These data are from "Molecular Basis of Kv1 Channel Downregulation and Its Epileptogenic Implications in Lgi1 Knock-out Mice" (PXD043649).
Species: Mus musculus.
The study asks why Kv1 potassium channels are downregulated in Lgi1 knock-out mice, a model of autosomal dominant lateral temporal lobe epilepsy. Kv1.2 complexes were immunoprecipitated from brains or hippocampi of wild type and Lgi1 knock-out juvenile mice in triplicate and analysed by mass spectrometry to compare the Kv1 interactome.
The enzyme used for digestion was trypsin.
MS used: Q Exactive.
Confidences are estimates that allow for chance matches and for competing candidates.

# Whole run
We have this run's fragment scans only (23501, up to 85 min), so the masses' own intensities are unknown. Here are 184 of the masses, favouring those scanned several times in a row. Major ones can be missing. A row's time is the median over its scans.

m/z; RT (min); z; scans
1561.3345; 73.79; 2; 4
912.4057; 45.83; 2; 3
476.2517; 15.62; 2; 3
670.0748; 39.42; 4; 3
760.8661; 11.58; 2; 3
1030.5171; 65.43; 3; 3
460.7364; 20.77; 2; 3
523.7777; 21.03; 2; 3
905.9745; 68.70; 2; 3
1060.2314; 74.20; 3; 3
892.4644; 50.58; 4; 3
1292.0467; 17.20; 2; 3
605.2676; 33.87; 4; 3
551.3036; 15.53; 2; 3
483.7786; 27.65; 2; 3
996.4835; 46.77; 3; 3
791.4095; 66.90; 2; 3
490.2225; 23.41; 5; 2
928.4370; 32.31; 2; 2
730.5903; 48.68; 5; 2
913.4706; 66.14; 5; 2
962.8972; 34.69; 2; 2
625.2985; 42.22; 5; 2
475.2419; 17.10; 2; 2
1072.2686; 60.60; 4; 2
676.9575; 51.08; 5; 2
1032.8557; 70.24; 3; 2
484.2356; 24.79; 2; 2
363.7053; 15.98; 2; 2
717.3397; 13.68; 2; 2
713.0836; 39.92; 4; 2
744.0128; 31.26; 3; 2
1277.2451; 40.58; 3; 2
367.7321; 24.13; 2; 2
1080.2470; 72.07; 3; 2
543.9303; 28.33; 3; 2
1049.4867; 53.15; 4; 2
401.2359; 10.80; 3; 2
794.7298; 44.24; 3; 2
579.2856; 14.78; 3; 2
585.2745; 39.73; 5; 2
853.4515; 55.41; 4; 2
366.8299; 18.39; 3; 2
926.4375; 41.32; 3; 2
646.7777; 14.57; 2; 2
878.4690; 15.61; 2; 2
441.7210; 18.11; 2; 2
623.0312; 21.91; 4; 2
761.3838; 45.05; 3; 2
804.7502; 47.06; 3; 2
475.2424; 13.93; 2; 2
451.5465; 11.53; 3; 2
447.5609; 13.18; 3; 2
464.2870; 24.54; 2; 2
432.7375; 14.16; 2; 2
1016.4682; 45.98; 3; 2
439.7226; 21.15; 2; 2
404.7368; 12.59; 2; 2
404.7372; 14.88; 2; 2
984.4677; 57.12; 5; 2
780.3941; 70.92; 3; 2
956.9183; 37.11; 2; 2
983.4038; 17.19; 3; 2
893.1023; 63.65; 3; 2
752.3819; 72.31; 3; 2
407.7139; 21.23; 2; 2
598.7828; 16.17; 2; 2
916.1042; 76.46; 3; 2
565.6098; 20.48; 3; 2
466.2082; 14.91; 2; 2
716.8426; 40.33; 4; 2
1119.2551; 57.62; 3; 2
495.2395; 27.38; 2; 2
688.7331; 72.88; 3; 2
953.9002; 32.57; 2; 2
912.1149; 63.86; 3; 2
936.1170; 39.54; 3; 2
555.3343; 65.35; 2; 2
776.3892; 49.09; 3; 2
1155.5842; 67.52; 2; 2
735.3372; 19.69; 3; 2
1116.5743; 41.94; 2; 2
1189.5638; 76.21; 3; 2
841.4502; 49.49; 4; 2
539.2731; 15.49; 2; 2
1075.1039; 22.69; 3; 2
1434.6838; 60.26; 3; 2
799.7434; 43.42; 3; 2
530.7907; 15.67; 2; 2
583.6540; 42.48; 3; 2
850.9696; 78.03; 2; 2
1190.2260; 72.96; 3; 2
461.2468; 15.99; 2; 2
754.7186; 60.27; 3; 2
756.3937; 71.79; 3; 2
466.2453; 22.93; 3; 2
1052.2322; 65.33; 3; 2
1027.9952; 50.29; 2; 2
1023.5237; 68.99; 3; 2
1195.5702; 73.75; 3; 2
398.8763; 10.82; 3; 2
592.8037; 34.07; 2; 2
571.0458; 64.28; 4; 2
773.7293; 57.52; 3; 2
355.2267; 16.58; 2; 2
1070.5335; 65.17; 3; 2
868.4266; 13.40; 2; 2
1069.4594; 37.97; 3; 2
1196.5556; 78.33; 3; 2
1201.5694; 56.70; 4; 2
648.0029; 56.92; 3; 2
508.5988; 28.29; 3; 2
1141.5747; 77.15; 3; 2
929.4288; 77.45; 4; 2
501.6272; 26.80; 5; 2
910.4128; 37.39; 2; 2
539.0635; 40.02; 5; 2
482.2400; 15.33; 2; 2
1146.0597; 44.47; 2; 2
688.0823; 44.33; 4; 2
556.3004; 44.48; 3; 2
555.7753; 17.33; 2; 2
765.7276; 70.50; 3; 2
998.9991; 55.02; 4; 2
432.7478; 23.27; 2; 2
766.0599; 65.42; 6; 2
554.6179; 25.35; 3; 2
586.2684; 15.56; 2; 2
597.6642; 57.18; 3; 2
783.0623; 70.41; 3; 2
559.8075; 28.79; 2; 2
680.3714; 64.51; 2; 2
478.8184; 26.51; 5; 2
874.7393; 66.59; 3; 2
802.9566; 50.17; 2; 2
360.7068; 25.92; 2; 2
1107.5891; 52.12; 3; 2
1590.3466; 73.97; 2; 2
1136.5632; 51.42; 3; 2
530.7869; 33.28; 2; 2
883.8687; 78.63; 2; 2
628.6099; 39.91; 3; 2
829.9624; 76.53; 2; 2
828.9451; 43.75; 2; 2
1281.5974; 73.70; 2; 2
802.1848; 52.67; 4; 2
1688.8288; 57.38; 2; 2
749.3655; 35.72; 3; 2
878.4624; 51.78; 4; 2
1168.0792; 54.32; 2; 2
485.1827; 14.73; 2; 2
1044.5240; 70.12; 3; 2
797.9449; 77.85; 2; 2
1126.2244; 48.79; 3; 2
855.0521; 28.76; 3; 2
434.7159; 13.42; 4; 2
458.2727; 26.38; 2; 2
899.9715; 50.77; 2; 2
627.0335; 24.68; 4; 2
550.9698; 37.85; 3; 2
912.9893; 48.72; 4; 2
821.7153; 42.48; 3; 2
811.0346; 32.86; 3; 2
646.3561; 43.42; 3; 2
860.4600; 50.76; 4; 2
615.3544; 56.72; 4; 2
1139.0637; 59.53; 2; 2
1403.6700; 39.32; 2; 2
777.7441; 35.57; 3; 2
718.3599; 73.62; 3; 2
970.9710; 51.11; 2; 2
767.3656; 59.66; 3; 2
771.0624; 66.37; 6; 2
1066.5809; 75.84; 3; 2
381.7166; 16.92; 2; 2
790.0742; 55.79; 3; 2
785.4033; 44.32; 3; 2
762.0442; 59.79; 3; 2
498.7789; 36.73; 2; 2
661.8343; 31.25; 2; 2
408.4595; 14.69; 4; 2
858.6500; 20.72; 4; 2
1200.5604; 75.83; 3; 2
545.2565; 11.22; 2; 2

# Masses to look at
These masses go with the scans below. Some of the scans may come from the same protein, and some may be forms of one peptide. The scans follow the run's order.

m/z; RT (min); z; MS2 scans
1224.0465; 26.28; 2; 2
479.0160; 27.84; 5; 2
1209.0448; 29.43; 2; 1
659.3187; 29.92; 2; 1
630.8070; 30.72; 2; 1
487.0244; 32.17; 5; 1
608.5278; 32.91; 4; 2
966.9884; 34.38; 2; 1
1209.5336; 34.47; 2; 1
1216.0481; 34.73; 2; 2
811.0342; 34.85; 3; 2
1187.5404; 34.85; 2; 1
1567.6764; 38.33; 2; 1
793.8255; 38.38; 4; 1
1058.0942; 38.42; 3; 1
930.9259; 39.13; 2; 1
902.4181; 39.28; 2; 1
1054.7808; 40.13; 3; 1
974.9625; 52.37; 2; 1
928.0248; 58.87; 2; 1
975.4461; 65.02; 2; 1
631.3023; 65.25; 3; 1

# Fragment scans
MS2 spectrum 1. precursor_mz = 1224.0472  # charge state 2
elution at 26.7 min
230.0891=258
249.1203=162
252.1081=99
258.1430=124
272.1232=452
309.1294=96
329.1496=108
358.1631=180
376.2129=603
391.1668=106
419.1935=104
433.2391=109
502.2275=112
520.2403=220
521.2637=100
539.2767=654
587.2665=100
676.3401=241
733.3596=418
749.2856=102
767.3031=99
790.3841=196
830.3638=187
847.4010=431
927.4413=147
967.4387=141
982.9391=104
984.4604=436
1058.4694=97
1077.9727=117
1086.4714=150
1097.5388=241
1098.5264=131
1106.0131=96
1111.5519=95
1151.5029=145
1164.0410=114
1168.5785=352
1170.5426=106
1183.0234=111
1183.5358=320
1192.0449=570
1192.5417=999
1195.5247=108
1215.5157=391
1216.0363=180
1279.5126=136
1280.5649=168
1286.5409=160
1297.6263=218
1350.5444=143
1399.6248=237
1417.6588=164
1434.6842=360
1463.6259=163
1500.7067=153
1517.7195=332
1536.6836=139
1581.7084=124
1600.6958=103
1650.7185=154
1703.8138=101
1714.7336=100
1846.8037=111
Matches:
1) GDVFTC(+57.02)SVM(+15.99)HEALHNH(+57.02)YTQK (confidence 65%)
2) GDVFTC(+57.02)SVM(+15.99)HEALH(+57.02)NHYTQK (confidence 10%)
Fragment ions (best match): prec-CH4SO++ isotope at 1192.5417; y4+ at 539.2767; y3+ at 376.2129; prec-CH4SO++ at 1192.0449; b3+ at 272.1232; y7+ at 984.4604; y6+ at 847.4010; y5+ at 733.3596; prec-NH3++ at 1215.5157; y11+ at 1434.6842; y9+ at 1168.5785; y12-CH4SO+ at 1517.7195; y8+ at 1097.5388; b13-CH4SO+ at 1399.6248; b5+ at 520.2403; y10+ at 1297.6263; y6-NH3+ at 830.3638; y11-NH3+ at 1417.6588; b13+ at 1463.6259; int(FT) at 249.1203; b12-CH4SO+ at 1286.5409; b15-CH4SO+ at 1650.7185; b10-CH4SO+ at 1086.4714; b12+ at 1350.5444; y7-NH3+ at 967.4387; b14-CH4SO+ at 1536.6836; b11+ at 1279.5126; y2-NH3+ at 258.1430; y12+ at 1581.7084; b18-H2O++ at 1077.9727; b5-H2O+ at 502.2275; y19++ at 1195.5247; b4+ at 419.1935; b14+ at 1600.6958; b7-H2O+ at 749.2856; y14-CH4SO+ at 1703.8138; y4-H2O+ at 521.2637; b15+ at 1714.7336; int(HN) at 252.1081; b7+ at 767.3031; int(NH(+57.02)) at 309.1294

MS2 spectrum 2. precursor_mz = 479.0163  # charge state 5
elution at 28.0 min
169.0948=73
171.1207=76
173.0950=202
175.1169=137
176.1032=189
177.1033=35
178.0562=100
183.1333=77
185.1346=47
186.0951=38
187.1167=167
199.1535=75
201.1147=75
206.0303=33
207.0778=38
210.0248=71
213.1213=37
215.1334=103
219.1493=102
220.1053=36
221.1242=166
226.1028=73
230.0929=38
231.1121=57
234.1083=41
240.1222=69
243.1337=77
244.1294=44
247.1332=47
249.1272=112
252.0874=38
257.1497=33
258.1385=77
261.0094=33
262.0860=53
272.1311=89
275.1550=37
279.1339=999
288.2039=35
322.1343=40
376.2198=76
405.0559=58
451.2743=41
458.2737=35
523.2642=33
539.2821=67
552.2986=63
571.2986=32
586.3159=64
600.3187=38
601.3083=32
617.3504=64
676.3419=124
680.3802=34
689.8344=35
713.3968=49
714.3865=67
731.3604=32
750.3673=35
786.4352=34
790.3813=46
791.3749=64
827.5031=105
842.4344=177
Matches:
1) GDVFTC(+57.02)SVM(+15.99)HEALHN(+0.98)HYTQK (confidence 65%)
2) GDVFTC(+57.02)SVM(+15.99)HEALHNHYTQK with an M+1 precursor (confidence 10%)
Fragment ions (best match): y5+ at 676.3419; y3+ at 376.2198; y4+ at 539.2821; y6+ at 791.3749; a3+ at 244.1294; y11++ at 689.8344

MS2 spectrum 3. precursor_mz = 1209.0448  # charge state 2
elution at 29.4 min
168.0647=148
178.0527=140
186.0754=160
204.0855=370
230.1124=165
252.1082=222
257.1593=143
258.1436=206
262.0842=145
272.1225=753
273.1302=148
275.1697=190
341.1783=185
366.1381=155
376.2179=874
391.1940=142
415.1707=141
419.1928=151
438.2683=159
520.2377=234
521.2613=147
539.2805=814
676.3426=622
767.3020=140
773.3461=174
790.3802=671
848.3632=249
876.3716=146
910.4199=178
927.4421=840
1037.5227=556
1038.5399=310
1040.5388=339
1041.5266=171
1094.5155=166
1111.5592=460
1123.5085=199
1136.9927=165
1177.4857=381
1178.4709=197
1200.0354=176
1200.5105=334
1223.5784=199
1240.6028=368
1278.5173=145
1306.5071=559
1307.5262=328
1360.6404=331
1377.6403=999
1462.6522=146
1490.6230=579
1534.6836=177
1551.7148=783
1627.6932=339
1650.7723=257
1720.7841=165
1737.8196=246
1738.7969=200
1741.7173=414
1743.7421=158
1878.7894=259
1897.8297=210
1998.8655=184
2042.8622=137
Matches: unknown

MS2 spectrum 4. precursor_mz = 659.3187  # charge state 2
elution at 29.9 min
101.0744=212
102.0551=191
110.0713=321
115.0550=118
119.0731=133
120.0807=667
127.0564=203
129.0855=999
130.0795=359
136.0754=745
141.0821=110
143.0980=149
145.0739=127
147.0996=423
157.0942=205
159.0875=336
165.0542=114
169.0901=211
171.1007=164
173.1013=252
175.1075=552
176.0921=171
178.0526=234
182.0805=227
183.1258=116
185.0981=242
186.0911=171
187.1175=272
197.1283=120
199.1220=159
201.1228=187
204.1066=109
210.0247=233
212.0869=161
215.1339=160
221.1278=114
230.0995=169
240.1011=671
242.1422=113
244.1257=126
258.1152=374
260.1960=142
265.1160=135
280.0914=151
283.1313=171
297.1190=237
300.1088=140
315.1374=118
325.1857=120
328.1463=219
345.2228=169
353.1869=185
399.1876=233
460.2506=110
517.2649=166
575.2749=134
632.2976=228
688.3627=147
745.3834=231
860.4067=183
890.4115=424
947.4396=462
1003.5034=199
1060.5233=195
Matches:
1) EQISDID(+57.02)DAVR (confidence 35%)
2) EQISD(+57.02)IDDAVR (confidence 25%)
3) EQISDIDD(+57.02)AVR (confidence 10%)
Source protein: Activated RNA polymerase II transcriptional coactivator p15 (Sub1, P11031), if the peptide is right
Fragment ions (best match): y8+ at 947.4396; y6+ at 745.3834; y5+ at 632.2976; y9+ at 1060.5233; a1+ at 102.0551; y7+ at 860.4067; y3+ at 345.2228; y4+ at 460.2506

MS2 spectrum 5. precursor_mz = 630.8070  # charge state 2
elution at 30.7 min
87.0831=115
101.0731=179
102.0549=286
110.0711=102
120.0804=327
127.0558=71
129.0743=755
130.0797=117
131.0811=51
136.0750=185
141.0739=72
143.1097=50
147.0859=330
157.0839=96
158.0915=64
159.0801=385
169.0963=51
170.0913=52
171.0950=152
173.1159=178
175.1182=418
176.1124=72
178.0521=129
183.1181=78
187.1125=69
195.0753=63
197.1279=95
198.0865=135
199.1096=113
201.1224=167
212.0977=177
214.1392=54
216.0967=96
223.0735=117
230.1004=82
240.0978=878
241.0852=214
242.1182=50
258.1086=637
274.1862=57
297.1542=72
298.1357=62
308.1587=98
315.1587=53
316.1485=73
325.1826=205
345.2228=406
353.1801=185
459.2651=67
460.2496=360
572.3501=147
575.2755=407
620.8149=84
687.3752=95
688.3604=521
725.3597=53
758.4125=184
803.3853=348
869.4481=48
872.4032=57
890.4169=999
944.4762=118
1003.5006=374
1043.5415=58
Matches:
1) EQISDIDDAVR (confidence 99%)
Source protein: Activated RNA polymerase II transcriptional coactivator p15 (Sub1, P11031)
Fragment ions: y8+ at 890.4169; b2-H2O+ at 240.0978; b2+ at 258.1086; y6+ at 688.3604; y1+ at 175.1182; y5+ at 575.2755; y3+ at 345.2228; y9+ at 1003.5006; y4+ at 460.2496; y7+ at 803.3853; a1+ at 102.0549; b3-H2O+ at 353.1801; int(IS) at 201.1224; int(ISD) at 316.1485; y1-NH3+ at 158.0915; int(ISD-H2O) at 298.1357; y2+ at 274.1862; y8-H2O+ at 872.4032

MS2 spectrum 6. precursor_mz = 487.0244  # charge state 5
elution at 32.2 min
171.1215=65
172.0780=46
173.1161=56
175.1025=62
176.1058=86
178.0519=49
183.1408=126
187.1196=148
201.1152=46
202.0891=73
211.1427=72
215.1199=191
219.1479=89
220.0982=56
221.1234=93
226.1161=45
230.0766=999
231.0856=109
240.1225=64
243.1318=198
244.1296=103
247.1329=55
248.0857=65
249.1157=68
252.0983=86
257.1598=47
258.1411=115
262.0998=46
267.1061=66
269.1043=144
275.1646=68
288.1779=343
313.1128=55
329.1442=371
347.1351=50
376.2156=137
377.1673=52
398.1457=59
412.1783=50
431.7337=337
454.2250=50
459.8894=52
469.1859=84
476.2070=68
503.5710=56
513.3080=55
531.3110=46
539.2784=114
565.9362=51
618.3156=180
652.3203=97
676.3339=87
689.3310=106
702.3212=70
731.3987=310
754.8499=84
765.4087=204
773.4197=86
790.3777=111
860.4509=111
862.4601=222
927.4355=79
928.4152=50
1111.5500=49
Matches:
1) (+57.02)-GDVFTC(+57.02)SVMHEALHNHYTQK (confidence 65%)
2) GD(+57.02)VFTC(+57.02)SVMHEALHNHYTQK (confidence 5%)
Fragment ions (best match): b2+ at 230.0766; b3+ at 329.1442; y3+ at 376.2156; y2-NH3+ at 258.1411; y4+ at 539.2784; y6+ at 790.3777; y11++ at 689.3310; y5+ at 676.3339; int(MHEA) at 469.1859; y12++ at 754.8499; y7+ at 927.4355; b4+ at 476.2070; int(MHE) at 398.1457; y12+++ at 503.5710; y11+++ at 459.8894; int(C(+57.02)SV) at 347.1351; y9+ at 1111.5500; y2-H2O+ at 257.1598; y5+++ at 226.1161

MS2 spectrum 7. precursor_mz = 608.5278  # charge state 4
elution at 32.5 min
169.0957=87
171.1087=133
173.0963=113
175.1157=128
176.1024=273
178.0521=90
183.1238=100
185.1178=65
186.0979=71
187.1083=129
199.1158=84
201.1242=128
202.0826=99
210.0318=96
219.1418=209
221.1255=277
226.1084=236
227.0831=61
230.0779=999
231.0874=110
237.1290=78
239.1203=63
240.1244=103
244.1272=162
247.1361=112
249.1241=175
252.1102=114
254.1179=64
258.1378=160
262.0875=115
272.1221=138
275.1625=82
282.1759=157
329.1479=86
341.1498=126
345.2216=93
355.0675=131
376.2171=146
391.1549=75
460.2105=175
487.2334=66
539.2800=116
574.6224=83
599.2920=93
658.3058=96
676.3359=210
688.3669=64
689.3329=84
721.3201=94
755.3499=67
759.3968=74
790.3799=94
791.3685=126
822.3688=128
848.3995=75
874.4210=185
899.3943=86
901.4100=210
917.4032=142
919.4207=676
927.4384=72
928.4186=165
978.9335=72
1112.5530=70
Matches:
1) (+57.02)-GDVFTC(+57.02)SVMHEALHNHYTQK (confidence 25%)
2) GD(+57.02)VFTC(+57.02)SVMHEALHNHYTQK (confidence 10%)
Fragment ions (best match): b2+ at 230.0779; y5+ at 676.3359; y3+ at 376.2171; y4+ at 539.2800; a2+ at 202.0826; y6+ at 790.3799; b3+ at 329.1479; y11++ at 689.3329; y7+ at 927.4384

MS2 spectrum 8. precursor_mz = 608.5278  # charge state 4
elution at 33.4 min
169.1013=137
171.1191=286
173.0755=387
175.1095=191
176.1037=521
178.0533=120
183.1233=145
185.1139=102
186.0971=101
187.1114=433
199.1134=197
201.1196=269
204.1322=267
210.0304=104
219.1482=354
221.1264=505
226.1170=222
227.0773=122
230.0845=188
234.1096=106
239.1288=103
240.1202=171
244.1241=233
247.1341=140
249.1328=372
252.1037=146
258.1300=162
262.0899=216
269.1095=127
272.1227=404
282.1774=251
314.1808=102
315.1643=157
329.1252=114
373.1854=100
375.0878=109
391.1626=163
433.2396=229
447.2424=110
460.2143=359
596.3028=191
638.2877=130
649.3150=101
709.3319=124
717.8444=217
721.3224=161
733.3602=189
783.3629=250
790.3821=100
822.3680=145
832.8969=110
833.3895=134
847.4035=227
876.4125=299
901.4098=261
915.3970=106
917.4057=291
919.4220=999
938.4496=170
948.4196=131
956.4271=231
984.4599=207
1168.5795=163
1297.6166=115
Matches: unassigned

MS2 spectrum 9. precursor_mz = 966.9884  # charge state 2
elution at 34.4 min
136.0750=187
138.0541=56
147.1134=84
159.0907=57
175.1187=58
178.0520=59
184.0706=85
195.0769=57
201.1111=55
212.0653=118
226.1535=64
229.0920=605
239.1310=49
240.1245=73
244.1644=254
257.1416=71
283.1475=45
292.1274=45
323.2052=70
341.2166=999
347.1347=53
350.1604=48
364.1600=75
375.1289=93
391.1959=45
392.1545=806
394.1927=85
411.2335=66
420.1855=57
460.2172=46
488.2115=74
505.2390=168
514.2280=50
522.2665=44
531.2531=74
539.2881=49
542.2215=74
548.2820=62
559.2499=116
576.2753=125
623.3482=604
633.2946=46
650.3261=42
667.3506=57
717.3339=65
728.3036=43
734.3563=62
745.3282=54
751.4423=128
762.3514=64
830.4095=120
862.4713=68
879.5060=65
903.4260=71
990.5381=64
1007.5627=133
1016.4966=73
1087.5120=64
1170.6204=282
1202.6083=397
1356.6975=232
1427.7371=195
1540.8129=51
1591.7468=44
Matches:
1) ISFMNWFQQKPGQPPK (confidence 90%)
Source protein: MRP5 (Ighv9-4, Q925S1)
Fragment ions: y3+ at 341.2166; y6+ at 623.3482; y2+ at 244.1644; y9+ at 1007.5627; y7+ at 751.4423; y1+ at 147.1134; y3-H2O+ at 323.2052; y8-NH3+ at 862.4713; int(QKPG) at 411.2335; y8+ at 879.5060; y9-NH3+ at 990.5381; y2-H2O+ at 226.1535; immonium W at 159.0907

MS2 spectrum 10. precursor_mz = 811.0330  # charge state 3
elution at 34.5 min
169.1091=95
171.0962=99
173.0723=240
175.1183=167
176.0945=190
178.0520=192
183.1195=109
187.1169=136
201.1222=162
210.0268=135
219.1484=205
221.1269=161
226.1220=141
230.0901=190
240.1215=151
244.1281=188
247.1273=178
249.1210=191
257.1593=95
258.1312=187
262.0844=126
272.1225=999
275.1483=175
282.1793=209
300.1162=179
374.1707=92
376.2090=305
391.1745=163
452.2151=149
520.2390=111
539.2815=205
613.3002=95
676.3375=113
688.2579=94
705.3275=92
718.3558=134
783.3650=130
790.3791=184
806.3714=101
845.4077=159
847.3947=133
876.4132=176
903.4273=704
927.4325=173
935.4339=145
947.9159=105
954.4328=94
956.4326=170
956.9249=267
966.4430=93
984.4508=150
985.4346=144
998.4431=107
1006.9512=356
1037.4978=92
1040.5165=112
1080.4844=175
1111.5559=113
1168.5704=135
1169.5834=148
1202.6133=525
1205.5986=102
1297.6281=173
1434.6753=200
Matches:
1) GDVFTC(+57.02)SVMHE(+57.02)ALHNHYTQK (confidence 65%)
Fragment ions: b3+ at 272.1225; y16++ at 1006.9512; y4+ at 539.2815; y11+ at 1434.6753; a3+ at 244.1281; y6+ at 790.3791; y14++ at 876.4132; y17++ at 1080.4844; y7+ at 927.4325; y10+ at 1297.6281; y15++ at 956.4326; y12++ at 783.3650; y5+ at 676.3375; y9+ at 1111.5559; y8+ at 1040.5165; b5+ at 520.2390; y16-NH3++ at 998.4431; y15-NH3++ at 947.9159; y2-H2O+ at 257.1593

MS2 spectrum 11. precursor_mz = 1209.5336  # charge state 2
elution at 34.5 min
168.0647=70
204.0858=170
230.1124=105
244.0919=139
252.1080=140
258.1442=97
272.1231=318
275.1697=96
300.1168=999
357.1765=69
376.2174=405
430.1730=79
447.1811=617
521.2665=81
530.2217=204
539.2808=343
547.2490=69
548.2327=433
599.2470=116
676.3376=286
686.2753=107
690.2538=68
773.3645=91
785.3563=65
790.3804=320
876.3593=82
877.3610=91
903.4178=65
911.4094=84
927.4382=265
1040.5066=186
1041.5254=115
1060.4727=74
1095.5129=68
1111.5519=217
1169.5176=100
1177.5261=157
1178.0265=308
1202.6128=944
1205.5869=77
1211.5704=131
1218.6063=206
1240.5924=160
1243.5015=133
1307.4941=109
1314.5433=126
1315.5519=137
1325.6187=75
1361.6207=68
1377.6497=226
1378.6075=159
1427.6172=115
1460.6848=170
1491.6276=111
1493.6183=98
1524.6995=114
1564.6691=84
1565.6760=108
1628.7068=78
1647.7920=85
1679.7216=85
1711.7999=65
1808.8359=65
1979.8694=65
Matches:
1) (+27.99)-GDVFTC(+57.02)SVM(+15.99)HEALHNHYTQK (confidence 90%)
Fragment ions: b3+ at 300.1168; b4+ at 447.1811; b5+ at 548.2327; y3+ at 376.2174; y4+ at 539.2808; y6+ at 790.3804; a3+ at 272.1231; prec-CH4SO++ isotope at 1178.0265; y5+ at 676.3376; y7+ at 927.4382; y11+ at 1377.6497; y9+ at 1111.5519; b5-H2O+ at 530.2217; y8+ at 1040.5066; y10+ at 1240.5924; prec-CH4SO++ at 1177.5261; int(HN) at 252.1080; b12-CH4SO+ isotope at 1315.5519; b11-CH4SO+ at 1243.5015; b12-CH4SO+ at 1314.5433; b13-CH4SO+ at 1427.6172; y12+ at 1524.6995; b13+ at 1491.6276; b11+ at 1307.4941; b14-CH4SO+ isotope at 1565.6760; int(TQ) at 230.1124; y2-NH3+ at 258.1442; y2+ at 275.1697; y6-NH3+ at 773.3645; b8-H2O+ isotope at 877.3610; b14-CH4SO+ at 1564.6691; b8-H2O+ at 876.3593; y4-H2O+ at 521.2665; b6-H2O+ at 690.2538

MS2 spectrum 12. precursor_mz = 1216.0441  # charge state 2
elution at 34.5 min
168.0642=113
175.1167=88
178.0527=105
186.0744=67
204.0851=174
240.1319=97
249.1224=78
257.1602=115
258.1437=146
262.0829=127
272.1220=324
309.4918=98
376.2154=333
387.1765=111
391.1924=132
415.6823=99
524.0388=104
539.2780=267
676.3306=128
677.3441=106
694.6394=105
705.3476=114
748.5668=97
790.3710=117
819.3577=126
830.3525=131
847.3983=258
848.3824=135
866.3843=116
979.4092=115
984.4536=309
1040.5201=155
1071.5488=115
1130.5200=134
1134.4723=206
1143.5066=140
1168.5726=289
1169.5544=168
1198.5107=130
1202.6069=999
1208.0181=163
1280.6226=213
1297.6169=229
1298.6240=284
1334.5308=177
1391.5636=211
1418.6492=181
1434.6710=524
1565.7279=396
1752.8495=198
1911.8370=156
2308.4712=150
Compared with scan 11, this peptide measures about 13.02 Da heavier. The peaks in common include scan 11's y3+, y4+, y5+ and y6+.
Matches:
1) GDVFTC(+57.02)SVMHEALH(+57.02)NHYTQK (confidence 65%)
2) GDVFTC(+57.02)SVMHEALHNH(+57.02)YTQK (confidence 5%)
Fragment ions (best match): y11+ at 1434.6710; y12+ at 1565.7279; y3+ at 376.2154; b3+ at 272.1220; y7+ at 984.4536; y9+ at 1168.5726; y10+ isotope at 1298.6240; y4+ at 539.2780; y10+ at 1297.6169; b10+ at 1134.4723; b12+ at 1334.5308; y15+ at 1911.8370; y2-NH3+ at 258.1437; y5+ at 676.3306; int(TC(+57.02)) at 262.0829; y6+ at 790.3710; y2-H2O+ at 257.1602; int(FT) at 249.1224

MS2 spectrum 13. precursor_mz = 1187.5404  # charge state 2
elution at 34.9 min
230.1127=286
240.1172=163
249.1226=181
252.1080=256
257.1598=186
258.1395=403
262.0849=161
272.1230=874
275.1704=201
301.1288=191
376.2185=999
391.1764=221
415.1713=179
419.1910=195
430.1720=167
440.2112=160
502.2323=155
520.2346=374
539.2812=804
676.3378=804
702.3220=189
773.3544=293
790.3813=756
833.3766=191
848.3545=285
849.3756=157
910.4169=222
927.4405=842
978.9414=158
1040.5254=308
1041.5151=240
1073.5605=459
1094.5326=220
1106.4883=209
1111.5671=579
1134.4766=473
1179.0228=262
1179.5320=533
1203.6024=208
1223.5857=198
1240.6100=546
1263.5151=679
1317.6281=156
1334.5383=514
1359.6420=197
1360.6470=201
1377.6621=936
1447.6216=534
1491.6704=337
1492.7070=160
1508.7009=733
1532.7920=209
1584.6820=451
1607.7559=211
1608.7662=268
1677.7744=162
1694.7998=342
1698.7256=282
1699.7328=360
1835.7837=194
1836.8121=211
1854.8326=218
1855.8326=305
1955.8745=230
Against scan 11, the neutral mass is about 43.99 Da lighter. Shared peaks include scan 11's y4+, y5+, y6+, y7+, y8+, y9+, y10+ and y11+. Shifted by that mass: scan 11's b11+ to 1263.5151, b13+ to 1447.6216.
Matches:
1) GDVFTC(+57.02)SVMHEALHNHYTQK (confidence 99%)
Fragment ions: y3+ at 376.2185; y11+ at 1377.6621; b3+ at 272.1230; y7+ at 927.4405; y4+ at 539.2812; y5+ at 676.3378; y6+ at 790.3813; y12+ at 1508.7009; b11+ at 1263.5151; y9+ at 1111.5671; y10+ at 1240.6100; b13+ at 1447.6216; prec-NH3++ isotope at 1179.5320; b12+ at 1334.5383; b10+ at 1134.4766; b14+ at 1584.6820; b5+ at 520.2346; b15+ isotope at 1699.7328; y14+ at 1694.7998; y12-NH3+ at 1491.6704; y8+ at 1040.5254; y15+ isotope at 1855.8326; y6-NH3+ at 773.3544; int(TQ) at 230.1127; b8-H2O+ at 848.3545; b15+ at 1698.7256; y13+ isotope at 1608.7662; prec-NH3++ at 1179.0228; int(HN) at 252.1080; y16+ at 1955.8745; y7-NH3+ at 910.4169; y9-NH3+ at 1094.5326; y15+ at 1854.8326; y13+ at 1607.7559; y15-H2O+ at 1836.8121; y2+ at 275.1704; y11-NH3+ at 1360.6470; y10-NH3+ at 1223.5857; y11-H2O+ at 1359.6420; b4+ at 419.1910; b16+ at 1835.7837; int(HY) at 301.1288; y2-H2O+ at 257.1598; int(FT) at 249.1226; int(NHY) at 415.1713; y14-NH3+ at 1677.7744; int(TC(+57.02)) at 262.0849; b5-H2O+ at 502.2323

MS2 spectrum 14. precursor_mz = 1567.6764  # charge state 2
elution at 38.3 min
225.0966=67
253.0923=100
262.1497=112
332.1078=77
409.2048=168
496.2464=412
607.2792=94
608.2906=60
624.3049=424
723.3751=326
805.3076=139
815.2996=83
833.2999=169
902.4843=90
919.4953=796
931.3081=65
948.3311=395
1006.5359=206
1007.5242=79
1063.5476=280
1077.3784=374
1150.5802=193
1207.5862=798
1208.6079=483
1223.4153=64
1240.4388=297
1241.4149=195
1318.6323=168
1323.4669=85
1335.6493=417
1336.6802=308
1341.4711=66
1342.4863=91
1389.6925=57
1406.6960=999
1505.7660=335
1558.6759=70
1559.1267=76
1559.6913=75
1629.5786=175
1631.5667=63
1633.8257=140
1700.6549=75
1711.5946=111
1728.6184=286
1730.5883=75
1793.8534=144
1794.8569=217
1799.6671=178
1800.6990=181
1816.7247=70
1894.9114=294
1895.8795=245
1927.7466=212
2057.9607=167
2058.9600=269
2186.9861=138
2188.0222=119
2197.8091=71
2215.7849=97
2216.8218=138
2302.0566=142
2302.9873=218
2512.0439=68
Matches:
1) SDEYNSHDEYTC(+57.02)QVAQGSGSPVVQSFSR (confidence 99%)
Fragment ions: y14+ at 1406.6960; y12+ at 1207.5862; y8+ at 919.4953; y5+ at 624.3049; y13+ at 1335.6493; y4+ at 496.2464; b8+ at 948.3311; b9+ at 1077.3784; y15+ at 1505.7660; y6+ at 723.3751; b10+ at 1240.4388; y18+ at 1894.9114; b14+ at 1728.6184; y10+ at 1063.5476; y19+ isotope at 2058.9600; y17+ isotope at 1794.8569; b16+ at 1927.7466; y9+ at 1006.5359; y11+ at 1150.5802; b15+ at 1799.6671; b13+ at 1629.5786; b7+ at 833.2999; y13-NH3+ at 1318.6323; y19+ at 2057.9607; y17+ at 1793.8534; y21+ at 2302.0566; y16+ at 1633.8257; a7+ at 805.3076; y20+ at 2186.9861; y2+ at 262.1497; b14-NH3+ at 1711.5946; int(HD) at 253.0923; y5-NH3+ at 607.2792; y8-NH3+ at 902.4843; b11-H2O+ at 1323.4669; b7-H2O+ at 815.2996; b3+ at 332.1078; b20-H2O+ at 2197.8091; prec-H2O++ at 1558.6759; int(SH) at 225.0966; b11+ at 1341.4711; b8-NH3+ at 931.3081; b10-NH3+ at 1223.4153; y14-NH3+ at 1389.6925

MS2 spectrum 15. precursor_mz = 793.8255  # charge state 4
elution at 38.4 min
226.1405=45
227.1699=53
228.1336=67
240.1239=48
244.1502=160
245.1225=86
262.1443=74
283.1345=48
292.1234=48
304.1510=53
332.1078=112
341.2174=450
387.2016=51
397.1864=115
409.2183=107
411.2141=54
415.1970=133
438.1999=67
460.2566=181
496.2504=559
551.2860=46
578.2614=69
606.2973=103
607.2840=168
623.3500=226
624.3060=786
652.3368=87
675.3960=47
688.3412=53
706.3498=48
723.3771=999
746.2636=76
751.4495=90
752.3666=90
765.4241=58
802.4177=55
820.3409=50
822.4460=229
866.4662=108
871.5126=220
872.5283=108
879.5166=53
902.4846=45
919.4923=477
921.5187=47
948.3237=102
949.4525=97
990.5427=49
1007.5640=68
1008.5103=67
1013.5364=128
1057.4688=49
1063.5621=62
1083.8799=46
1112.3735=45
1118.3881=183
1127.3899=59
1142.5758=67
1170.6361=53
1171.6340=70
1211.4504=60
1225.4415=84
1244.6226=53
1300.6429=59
Matches:
1) SDEYNSHDEYTC(+57.02)QVAQGSGSPVVQSFSR with a calcium ion in place of two protons (+37.947 Da) (unlocalised) (confidence 40%)
Fragment ions: y6+ at 723.3771; y5+ at 624.3060; y4+ at 496.2504; y8+ at 919.4923; y7+ at 822.4460; b20-H2O++ at 1118.3881; y8++ at 460.2566; y5-NH3+ at 607.2840; b3+ at 332.1078; y3+ at 409.2183; y5-H2O+ at 606.2973; b8+ at 948.3237; y2-NH3+ at 245.1225; b22++ at 1225.4415; int(QV) at 228.1336; y10+ at 1063.5621; b20++ at 1127.3899; y5-NH3++ at 304.1510; y6-NH3+ at 706.3498; b19++ at 1083.8799; y8-NH3+ at 902.4846

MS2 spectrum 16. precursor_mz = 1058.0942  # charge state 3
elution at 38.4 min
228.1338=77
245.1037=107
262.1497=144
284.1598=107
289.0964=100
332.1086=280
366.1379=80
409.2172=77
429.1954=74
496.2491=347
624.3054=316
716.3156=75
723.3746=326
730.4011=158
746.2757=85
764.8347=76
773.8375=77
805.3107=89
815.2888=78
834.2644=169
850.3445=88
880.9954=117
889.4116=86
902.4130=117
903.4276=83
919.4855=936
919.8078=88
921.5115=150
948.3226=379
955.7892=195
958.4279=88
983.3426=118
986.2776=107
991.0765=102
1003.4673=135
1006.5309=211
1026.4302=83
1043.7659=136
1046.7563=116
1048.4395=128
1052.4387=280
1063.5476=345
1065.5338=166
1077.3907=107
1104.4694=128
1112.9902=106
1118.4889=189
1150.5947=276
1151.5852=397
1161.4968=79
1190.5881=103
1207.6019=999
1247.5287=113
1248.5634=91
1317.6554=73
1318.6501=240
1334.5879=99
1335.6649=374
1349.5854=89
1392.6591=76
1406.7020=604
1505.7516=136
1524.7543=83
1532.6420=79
Compared with scan 14, the neutral mass is about 37.92 Da heavier. Shared peaks include that scan's y8+, y9+, y10+, y11+, y12+, y13+, y14+ and y15+.
Matches:
1) SDEYNSHDEYTC(+57.02)QVAQGSGSPVVQSFSR and a calcium ion in place of two protons (+37.947 Da), position not fixed by the fragments (confidence 90%)
Fragment ions: y12+ at 1207.6019; y8+ at 919.4855; y14+ at 1406.7020; b8+ at 948.3226; y13+ at 1335.6649; y4+ at 496.2491; y10+ at 1063.5476; y6+ at 723.3746; y5+ at 624.3054; prec-NH3+++ at 1052.4387; b3+ at 332.1086; y11+ at 1150.5947; y13-NH3+ at 1318.6501; y9+ at 1006.5309; b13++ at 834.2644; y2+ at 262.1497; y15+ at 1505.7516; y20-NH3++ at 1104.4694; b16++ at 983.3426; int(SPV) at 284.1598; y20++ at 1112.9902; y12-NH3+ at 1190.5881; int(C(+57.02)Q) at 289.0964; y21-H2O++ at 1161.4968; b7-H2O+ at 815.2888; int(QV) at 228.1338; y3+ at 409.2172; y13-H2O+ at 1317.6554

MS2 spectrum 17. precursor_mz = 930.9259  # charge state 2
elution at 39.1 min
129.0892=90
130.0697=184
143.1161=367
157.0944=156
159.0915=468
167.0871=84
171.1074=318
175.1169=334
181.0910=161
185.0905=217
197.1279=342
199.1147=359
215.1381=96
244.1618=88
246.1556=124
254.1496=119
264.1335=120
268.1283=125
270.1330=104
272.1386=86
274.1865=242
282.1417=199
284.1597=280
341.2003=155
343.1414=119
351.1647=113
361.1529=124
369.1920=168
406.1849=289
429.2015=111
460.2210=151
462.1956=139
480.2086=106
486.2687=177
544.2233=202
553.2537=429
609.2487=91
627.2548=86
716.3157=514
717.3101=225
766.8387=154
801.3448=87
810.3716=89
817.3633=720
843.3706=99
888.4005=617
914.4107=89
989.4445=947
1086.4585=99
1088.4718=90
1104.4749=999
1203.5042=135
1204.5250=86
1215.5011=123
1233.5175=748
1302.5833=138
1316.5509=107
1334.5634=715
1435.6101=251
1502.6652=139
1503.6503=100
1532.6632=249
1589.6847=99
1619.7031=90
Matches:
1) VTC(+57.02)VVVDVSE(+57.02)DDPDVR (confidence 35%)
Source protein: a variant or close relative of Immunoglobulin heavy constant gamma 2B (Ighg2b, P01867), if the peptide is right
Fragment ions: y6+ at 716.3157; y1+ at 175.1169; y2+ at 274.1865; y4+ at 486.2687; b4+ at 460.2210; y11+ at 1302.5833; y10+ at 1203.5042; b3+ at 361.1529; b3-H2O+ at 343.1414; y9+ at 1088.4718

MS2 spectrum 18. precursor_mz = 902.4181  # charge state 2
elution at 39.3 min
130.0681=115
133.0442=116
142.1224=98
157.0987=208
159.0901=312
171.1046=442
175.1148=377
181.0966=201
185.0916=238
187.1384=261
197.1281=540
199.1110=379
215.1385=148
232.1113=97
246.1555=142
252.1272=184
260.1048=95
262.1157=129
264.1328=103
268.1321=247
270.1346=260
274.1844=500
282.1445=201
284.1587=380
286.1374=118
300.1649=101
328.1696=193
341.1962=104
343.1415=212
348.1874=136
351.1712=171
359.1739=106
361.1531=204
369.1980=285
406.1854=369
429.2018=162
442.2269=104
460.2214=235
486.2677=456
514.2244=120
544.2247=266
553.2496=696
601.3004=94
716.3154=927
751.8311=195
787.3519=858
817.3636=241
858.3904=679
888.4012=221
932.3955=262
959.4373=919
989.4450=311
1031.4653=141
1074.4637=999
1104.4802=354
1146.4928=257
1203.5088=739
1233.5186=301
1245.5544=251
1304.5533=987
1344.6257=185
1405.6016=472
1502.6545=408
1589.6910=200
Matches:
1) VTC(+57.02)VVVDVSEDDPDVR (confidence 99%)
Source protein: a variant or close relative of Immunoglobulin heavy constant gamma 2B (Ighg2b, P01867)
Fragment ions: y6+ at 716.3154; y2+ at 274.1844; y4+ at 486.2677; y8+ at 932.3955; y10+ at 1146.4928; y11+ at 1245.5544; b4+ at 460.2214; b3-H2O+ at 343.1415; b3+ at 361.1531; y12+ at 1344.6257; y9+ at 1031.4653; immonium C(cam) at 133.0442; y5+ at 601.3004

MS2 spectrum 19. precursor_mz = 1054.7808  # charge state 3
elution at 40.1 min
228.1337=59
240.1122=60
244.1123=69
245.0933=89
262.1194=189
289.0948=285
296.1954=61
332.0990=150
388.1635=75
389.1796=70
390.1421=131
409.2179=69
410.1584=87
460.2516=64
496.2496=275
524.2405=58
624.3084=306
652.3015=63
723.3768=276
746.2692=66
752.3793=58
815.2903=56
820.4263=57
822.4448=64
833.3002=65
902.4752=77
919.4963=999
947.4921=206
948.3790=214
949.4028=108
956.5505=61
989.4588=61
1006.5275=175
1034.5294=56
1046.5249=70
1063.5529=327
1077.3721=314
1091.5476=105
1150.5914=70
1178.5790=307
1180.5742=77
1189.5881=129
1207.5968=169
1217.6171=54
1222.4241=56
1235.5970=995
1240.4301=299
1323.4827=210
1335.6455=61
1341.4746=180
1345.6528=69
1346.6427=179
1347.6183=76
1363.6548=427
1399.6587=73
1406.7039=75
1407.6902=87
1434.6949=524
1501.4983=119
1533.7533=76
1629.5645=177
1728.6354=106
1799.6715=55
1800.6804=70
Against scan 14, this peptide measures about 27.98 Da heavier. Recurring here: scan 14's b14+, b15+, y4+, y5+, y6+, y8+, y9+ and y10+. Moved by the same mass: scan 14's y11+ to 1178.5790, y13+ to 1363.6548, y14+ to 1434.6949, y15+ to 1533.7533.
Matches:
1) SDEYNSHDEYTC(+57.02)QVAQGS(+27.99)GSPVVQSFSR (confidence 85%)
Fragment ions: y8+ at 919.4963; y12+ at 1235.5970; y14+ at 1434.6949; y13+ at 1363.6548; y10+ at 1063.5529; b9+ at 1077.3721; y11+ at 1178.5790; y5+ at 624.3084; b10+ at 1240.4301; int(C(+57.02)Q) at 289.0948; y6+ at 723.3768; y4+ at 496.2496; b11-H2O+ at 1323.4827; b11+ at 1341.4746; b13+ at 1629.5645; y9+ at 1006.5275; int(TC(+57.02)Q) at 390.1421; b12+ at 1501.4983; b14+ at 1728.6354; y8-NH3+ at 902.4752; y15+ at 1533.7533; int(C(+57.02)QV) at 388.1635; b15+ isotope at 1800.6804; y10-NH3+ at 1046.5249; y3+ at 409.2179; y13-H2O+ at 1345.6528; b7+ at 833.3002; y8++ at 460.2516; y7+ at 822.4448; int(PVV) at 296.1954; y4-NH3++ at 240.1122; int(QV) at 228.1337; b13++ at 815.2903; b10-H2O+ at 1222.4241; b15+ at 1799.6715

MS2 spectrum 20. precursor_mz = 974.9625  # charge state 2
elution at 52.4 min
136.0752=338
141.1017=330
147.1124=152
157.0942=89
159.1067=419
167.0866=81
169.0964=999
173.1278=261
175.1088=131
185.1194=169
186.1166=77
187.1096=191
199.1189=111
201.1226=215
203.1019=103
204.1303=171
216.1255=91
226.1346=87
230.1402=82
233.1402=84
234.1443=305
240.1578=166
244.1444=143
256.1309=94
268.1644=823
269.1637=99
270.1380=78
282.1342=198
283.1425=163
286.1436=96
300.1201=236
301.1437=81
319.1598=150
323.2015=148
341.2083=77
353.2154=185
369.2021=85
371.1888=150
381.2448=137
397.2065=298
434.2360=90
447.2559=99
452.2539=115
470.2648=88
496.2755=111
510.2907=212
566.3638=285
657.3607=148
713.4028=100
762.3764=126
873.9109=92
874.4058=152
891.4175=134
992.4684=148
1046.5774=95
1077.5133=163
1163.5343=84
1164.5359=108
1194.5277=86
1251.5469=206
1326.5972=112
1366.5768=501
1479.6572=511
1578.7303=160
Matches:
1) GLPQLFC(+57.02)SSSC(+57.02)LTTYSK (confidence 85%)
Source protein: Zinc finger MYM-type protein 3 (Zmym3, Q9JLM4)
Fragment ions: b3+ at 268.1644; immonium Y at 136.0752; y2+ at 234.1443; y3+ at 397.2065; y1+ at 147.1124

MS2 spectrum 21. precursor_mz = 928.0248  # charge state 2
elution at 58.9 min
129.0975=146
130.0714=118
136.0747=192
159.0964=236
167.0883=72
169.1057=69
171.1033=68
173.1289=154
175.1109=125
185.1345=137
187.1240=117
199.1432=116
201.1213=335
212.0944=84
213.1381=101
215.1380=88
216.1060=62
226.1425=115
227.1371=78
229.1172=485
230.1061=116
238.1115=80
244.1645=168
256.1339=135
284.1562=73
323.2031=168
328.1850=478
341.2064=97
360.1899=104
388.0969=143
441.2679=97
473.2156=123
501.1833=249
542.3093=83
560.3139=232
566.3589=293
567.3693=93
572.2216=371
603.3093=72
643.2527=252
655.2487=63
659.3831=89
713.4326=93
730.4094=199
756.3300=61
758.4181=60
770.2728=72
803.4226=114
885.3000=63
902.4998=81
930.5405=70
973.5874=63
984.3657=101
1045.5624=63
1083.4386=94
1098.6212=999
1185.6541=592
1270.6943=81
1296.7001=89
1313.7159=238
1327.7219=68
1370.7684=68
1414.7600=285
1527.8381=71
Matches:
1) DIVLTQSPASLAVSLGQR (confidence 99%)
Source protein: MRP5 (Ighv9-4, Q925S1)
Fragment ions: y11+ at 1098.6212; y12+ at 1185.6541; b2+ at 229.1172; b3+ at 328.1850; a2+ at 201.1213; y14+ at 1414.7600; y13+ at 1313.7159; y5+ at 560.3139; y7+ at 730.4094; b4+ at 441.2679; y6+ at 659.3831; y13-NH3+ at 1296.7001; int(LT) at 215.1380; b5+ at 542.3093; y15+ at 1527.8381; y9+ at 930.5405

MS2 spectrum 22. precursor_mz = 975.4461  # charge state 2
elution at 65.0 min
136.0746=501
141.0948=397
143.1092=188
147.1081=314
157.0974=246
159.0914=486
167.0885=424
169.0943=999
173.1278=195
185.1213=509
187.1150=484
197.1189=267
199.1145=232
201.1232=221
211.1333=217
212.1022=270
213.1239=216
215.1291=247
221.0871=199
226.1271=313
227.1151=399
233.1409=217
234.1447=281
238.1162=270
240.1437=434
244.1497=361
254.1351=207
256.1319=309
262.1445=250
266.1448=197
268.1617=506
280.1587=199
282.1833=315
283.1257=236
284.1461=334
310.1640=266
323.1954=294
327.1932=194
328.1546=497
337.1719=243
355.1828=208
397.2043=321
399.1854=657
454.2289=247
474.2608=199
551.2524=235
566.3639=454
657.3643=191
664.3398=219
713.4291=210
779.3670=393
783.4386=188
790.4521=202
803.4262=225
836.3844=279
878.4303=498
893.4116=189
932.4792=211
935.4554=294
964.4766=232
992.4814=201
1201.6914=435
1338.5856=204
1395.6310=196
Matches: no confident match

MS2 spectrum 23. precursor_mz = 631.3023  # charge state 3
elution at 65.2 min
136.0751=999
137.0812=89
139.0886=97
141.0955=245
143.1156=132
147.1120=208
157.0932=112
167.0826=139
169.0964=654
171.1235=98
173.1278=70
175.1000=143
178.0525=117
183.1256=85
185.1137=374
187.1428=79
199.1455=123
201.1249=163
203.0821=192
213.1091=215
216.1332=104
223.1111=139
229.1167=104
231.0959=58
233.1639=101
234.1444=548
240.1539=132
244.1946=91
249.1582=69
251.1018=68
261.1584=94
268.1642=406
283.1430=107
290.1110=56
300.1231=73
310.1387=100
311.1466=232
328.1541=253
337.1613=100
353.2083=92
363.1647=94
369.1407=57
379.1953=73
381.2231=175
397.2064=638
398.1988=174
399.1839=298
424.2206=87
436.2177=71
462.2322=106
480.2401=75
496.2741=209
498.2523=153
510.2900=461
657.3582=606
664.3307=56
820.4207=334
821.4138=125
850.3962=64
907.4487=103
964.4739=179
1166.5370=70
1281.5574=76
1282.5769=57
Matches: no peptide assigned

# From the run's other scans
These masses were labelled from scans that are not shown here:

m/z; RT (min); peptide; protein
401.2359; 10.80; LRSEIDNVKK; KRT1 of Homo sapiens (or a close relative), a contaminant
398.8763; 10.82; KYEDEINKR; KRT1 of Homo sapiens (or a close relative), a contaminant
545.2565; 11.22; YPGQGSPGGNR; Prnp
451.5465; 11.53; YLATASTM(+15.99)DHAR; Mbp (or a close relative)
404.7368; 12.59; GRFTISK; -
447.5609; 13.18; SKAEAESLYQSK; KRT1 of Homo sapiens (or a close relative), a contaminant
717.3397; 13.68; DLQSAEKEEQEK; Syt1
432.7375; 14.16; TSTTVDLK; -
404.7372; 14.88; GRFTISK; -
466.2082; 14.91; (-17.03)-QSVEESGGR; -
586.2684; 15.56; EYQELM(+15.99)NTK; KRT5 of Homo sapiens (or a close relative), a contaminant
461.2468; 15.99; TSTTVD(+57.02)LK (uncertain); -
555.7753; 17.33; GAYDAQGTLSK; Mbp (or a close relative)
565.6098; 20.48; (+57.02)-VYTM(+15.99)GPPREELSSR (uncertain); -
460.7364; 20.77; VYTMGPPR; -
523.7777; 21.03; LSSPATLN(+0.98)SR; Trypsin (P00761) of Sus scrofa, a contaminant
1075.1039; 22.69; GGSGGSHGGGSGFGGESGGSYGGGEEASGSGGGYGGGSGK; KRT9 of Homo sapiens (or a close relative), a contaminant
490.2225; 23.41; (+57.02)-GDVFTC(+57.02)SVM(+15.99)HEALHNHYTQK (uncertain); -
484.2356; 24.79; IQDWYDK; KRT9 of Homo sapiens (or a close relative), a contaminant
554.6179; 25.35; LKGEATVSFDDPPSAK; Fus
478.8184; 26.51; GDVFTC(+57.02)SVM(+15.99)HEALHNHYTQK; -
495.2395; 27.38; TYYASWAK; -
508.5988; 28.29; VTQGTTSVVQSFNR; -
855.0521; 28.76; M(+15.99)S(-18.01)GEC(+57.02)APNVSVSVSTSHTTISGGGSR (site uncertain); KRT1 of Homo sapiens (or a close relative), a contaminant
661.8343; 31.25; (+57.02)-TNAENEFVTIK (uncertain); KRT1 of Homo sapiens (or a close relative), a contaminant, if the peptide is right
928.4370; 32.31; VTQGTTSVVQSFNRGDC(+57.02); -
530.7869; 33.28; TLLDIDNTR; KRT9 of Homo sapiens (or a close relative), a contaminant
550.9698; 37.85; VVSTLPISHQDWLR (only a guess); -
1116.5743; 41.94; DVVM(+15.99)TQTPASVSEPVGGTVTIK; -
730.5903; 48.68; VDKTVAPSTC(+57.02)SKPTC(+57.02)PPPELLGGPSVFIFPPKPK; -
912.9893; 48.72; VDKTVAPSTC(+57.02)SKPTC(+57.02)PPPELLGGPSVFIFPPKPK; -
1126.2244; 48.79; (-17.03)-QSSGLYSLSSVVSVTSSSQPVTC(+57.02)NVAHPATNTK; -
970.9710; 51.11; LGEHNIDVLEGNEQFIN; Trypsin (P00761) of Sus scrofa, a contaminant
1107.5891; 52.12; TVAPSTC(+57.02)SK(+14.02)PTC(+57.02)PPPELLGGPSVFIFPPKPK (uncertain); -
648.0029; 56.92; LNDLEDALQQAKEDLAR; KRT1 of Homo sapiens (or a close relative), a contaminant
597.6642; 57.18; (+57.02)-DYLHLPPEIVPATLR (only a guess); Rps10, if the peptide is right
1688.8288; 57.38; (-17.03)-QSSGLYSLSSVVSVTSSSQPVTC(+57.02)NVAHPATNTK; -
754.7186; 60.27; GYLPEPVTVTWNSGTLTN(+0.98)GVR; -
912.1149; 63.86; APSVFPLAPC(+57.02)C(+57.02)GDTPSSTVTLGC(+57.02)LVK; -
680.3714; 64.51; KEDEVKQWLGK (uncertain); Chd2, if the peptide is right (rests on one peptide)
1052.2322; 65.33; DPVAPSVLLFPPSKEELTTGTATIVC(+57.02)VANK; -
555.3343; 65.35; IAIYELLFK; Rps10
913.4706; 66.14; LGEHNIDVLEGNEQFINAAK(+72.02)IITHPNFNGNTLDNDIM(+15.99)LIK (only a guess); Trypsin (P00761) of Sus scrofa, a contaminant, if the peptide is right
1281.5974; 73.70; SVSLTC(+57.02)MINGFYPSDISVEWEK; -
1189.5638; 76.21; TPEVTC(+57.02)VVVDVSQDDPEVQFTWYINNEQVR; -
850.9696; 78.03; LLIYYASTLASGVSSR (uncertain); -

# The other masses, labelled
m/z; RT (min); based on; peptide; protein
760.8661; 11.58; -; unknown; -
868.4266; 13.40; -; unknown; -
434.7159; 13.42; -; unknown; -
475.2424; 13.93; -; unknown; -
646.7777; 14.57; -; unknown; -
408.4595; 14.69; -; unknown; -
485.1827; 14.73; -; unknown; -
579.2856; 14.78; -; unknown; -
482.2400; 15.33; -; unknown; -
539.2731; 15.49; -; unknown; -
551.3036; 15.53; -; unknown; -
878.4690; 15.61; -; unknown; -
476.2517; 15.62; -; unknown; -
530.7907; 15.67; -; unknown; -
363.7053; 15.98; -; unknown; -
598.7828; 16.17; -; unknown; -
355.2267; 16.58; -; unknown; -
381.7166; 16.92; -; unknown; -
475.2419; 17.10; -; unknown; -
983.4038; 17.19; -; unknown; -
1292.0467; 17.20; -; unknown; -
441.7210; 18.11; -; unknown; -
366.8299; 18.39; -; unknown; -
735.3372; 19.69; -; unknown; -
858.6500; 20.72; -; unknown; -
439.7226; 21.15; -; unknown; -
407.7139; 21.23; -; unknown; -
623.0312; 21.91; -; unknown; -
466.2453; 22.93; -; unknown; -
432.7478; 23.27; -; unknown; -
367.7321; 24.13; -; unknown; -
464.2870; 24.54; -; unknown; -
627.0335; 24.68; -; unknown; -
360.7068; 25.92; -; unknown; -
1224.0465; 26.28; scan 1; GDVFTC(+57.02)SVM(+15.99)HEALHNH(+57.02)YTQK (uncertain); -
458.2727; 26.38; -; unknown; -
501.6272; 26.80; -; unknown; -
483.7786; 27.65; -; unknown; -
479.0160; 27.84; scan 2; GDVFTC(+57.02)SVM(+15.99)HEALHN(+0.98)HYTQK (uncertain); -
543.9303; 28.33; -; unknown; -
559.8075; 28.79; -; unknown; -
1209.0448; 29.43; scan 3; unknown; -
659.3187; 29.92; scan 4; EQISDID(+57.02)DAVR (only a guess); Sub1, if the peptide is right
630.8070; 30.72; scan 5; EQISDIDDAVR; Sub1
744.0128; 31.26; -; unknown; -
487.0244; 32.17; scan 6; (+57.02)-GDVFTC(+57.02)SVMHEALHNHYTQK (uncertain); -
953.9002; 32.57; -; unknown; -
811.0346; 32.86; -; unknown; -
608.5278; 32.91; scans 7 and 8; (+57.02)-GDVFTC(+57.02)SVMHEALHNHYTQK (only a guess); -
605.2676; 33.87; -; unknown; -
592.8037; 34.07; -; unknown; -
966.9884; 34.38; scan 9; ISFMNWFQQKPGQPPK; Ighv9-4
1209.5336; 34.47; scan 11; (+27.99)-GDVFTC(+57.02)SVM(+15.99)HEALHNHYTQK; -
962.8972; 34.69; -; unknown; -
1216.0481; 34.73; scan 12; GDVFTC(+57.02)SVMHEALH(+57.02)NHYTQK (uncertain); -
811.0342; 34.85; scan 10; GDVFTC(+57.02)SVMHE(+57.02)ALHNHYTQK (uncertain); -
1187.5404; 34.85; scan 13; GDVFTC(+57.02)SVMHEALHNHYTQK; -
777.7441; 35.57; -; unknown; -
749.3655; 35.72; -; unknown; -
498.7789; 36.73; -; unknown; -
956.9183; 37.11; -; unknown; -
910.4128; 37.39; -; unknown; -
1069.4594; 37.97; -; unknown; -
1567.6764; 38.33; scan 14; SDEYNSHDEYTC(+57.02)QVAQGSGSPVVQSFSR; -
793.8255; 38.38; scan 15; SDEYNSHDEYTC(+57.02)QVAQGSGSPVVQSFSR + a calcium ion in place of two protons (+37.947 Da) (site open) (only a guess); -
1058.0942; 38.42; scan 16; SDEYNSHDEYTC(+57.02)QVAQGSGSPVVQSFSR, carrying a calcium ion in place of two protons (+37.947 Da) at an undetermined site; -
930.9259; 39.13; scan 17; VTC(+57.02)VVVDVSE(+57.02)DDPDVR (only a guess); a variant or close relative of Ighg2b, if the peptide is right
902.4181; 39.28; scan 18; VTC(+57.02)VVVDVSEDDPDVR; a variant or close relative of Ighg2b
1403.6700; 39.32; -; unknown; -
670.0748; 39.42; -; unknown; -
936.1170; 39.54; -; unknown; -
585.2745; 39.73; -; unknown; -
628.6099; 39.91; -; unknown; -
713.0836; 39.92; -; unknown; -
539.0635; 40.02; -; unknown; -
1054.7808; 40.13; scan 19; SDEYNSHDEYTC(+57.02)QVAQGS(+27.99)GSPVVQSFSR; -
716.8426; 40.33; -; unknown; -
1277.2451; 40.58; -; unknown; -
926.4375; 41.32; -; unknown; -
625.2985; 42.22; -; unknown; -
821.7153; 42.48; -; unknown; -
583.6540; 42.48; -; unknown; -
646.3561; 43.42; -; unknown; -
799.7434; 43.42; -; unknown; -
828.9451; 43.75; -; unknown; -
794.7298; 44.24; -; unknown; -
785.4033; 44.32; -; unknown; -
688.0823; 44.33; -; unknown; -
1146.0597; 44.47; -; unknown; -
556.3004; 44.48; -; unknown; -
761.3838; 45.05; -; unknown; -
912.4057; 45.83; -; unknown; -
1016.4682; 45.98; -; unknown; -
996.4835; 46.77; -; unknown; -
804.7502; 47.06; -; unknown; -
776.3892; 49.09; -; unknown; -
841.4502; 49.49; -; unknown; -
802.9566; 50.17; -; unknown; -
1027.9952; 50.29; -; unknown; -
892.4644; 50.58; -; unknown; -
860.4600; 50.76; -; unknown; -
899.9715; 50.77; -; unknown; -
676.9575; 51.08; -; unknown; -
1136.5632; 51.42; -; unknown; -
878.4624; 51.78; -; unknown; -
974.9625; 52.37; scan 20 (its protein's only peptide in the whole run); GLPQLFC(+57.02)SSSC(+57.02)LTTYSK; Zmym3 (rests on one peptide)
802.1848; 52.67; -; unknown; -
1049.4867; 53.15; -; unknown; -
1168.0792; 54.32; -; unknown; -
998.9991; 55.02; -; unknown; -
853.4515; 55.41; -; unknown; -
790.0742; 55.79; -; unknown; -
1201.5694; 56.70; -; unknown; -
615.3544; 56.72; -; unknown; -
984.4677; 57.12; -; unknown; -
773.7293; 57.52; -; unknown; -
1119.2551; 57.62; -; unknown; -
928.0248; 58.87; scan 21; DIVLTQSPASLAVSLGQR; Ighv9-4
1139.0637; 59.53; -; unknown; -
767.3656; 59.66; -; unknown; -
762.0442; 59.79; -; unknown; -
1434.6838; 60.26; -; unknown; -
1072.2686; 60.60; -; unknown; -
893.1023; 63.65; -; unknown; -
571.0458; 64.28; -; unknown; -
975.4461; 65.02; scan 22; unknown; -
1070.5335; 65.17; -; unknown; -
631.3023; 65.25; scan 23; unknown; -
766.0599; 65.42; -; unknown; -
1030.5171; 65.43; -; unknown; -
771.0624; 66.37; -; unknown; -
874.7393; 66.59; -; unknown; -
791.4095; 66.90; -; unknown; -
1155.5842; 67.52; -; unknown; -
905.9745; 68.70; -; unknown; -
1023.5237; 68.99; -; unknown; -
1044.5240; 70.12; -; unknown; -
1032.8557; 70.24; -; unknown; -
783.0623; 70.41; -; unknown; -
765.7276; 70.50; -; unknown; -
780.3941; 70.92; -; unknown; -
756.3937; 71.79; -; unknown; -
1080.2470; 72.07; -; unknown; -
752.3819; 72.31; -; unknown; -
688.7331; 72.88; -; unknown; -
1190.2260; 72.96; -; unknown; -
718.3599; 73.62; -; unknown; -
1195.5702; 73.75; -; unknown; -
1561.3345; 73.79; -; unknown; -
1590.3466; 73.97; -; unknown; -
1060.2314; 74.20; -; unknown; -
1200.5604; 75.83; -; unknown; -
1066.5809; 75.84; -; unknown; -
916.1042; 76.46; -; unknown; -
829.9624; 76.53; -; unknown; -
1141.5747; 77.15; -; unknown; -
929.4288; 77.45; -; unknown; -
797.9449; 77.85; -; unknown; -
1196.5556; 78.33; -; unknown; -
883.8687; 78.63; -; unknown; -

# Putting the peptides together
- Scans 9 and 21: 2 peptides of MRP5 (Ighv9-4, Q925S1). These scans cover residues 136-153 and 169-184 of its 218 residues.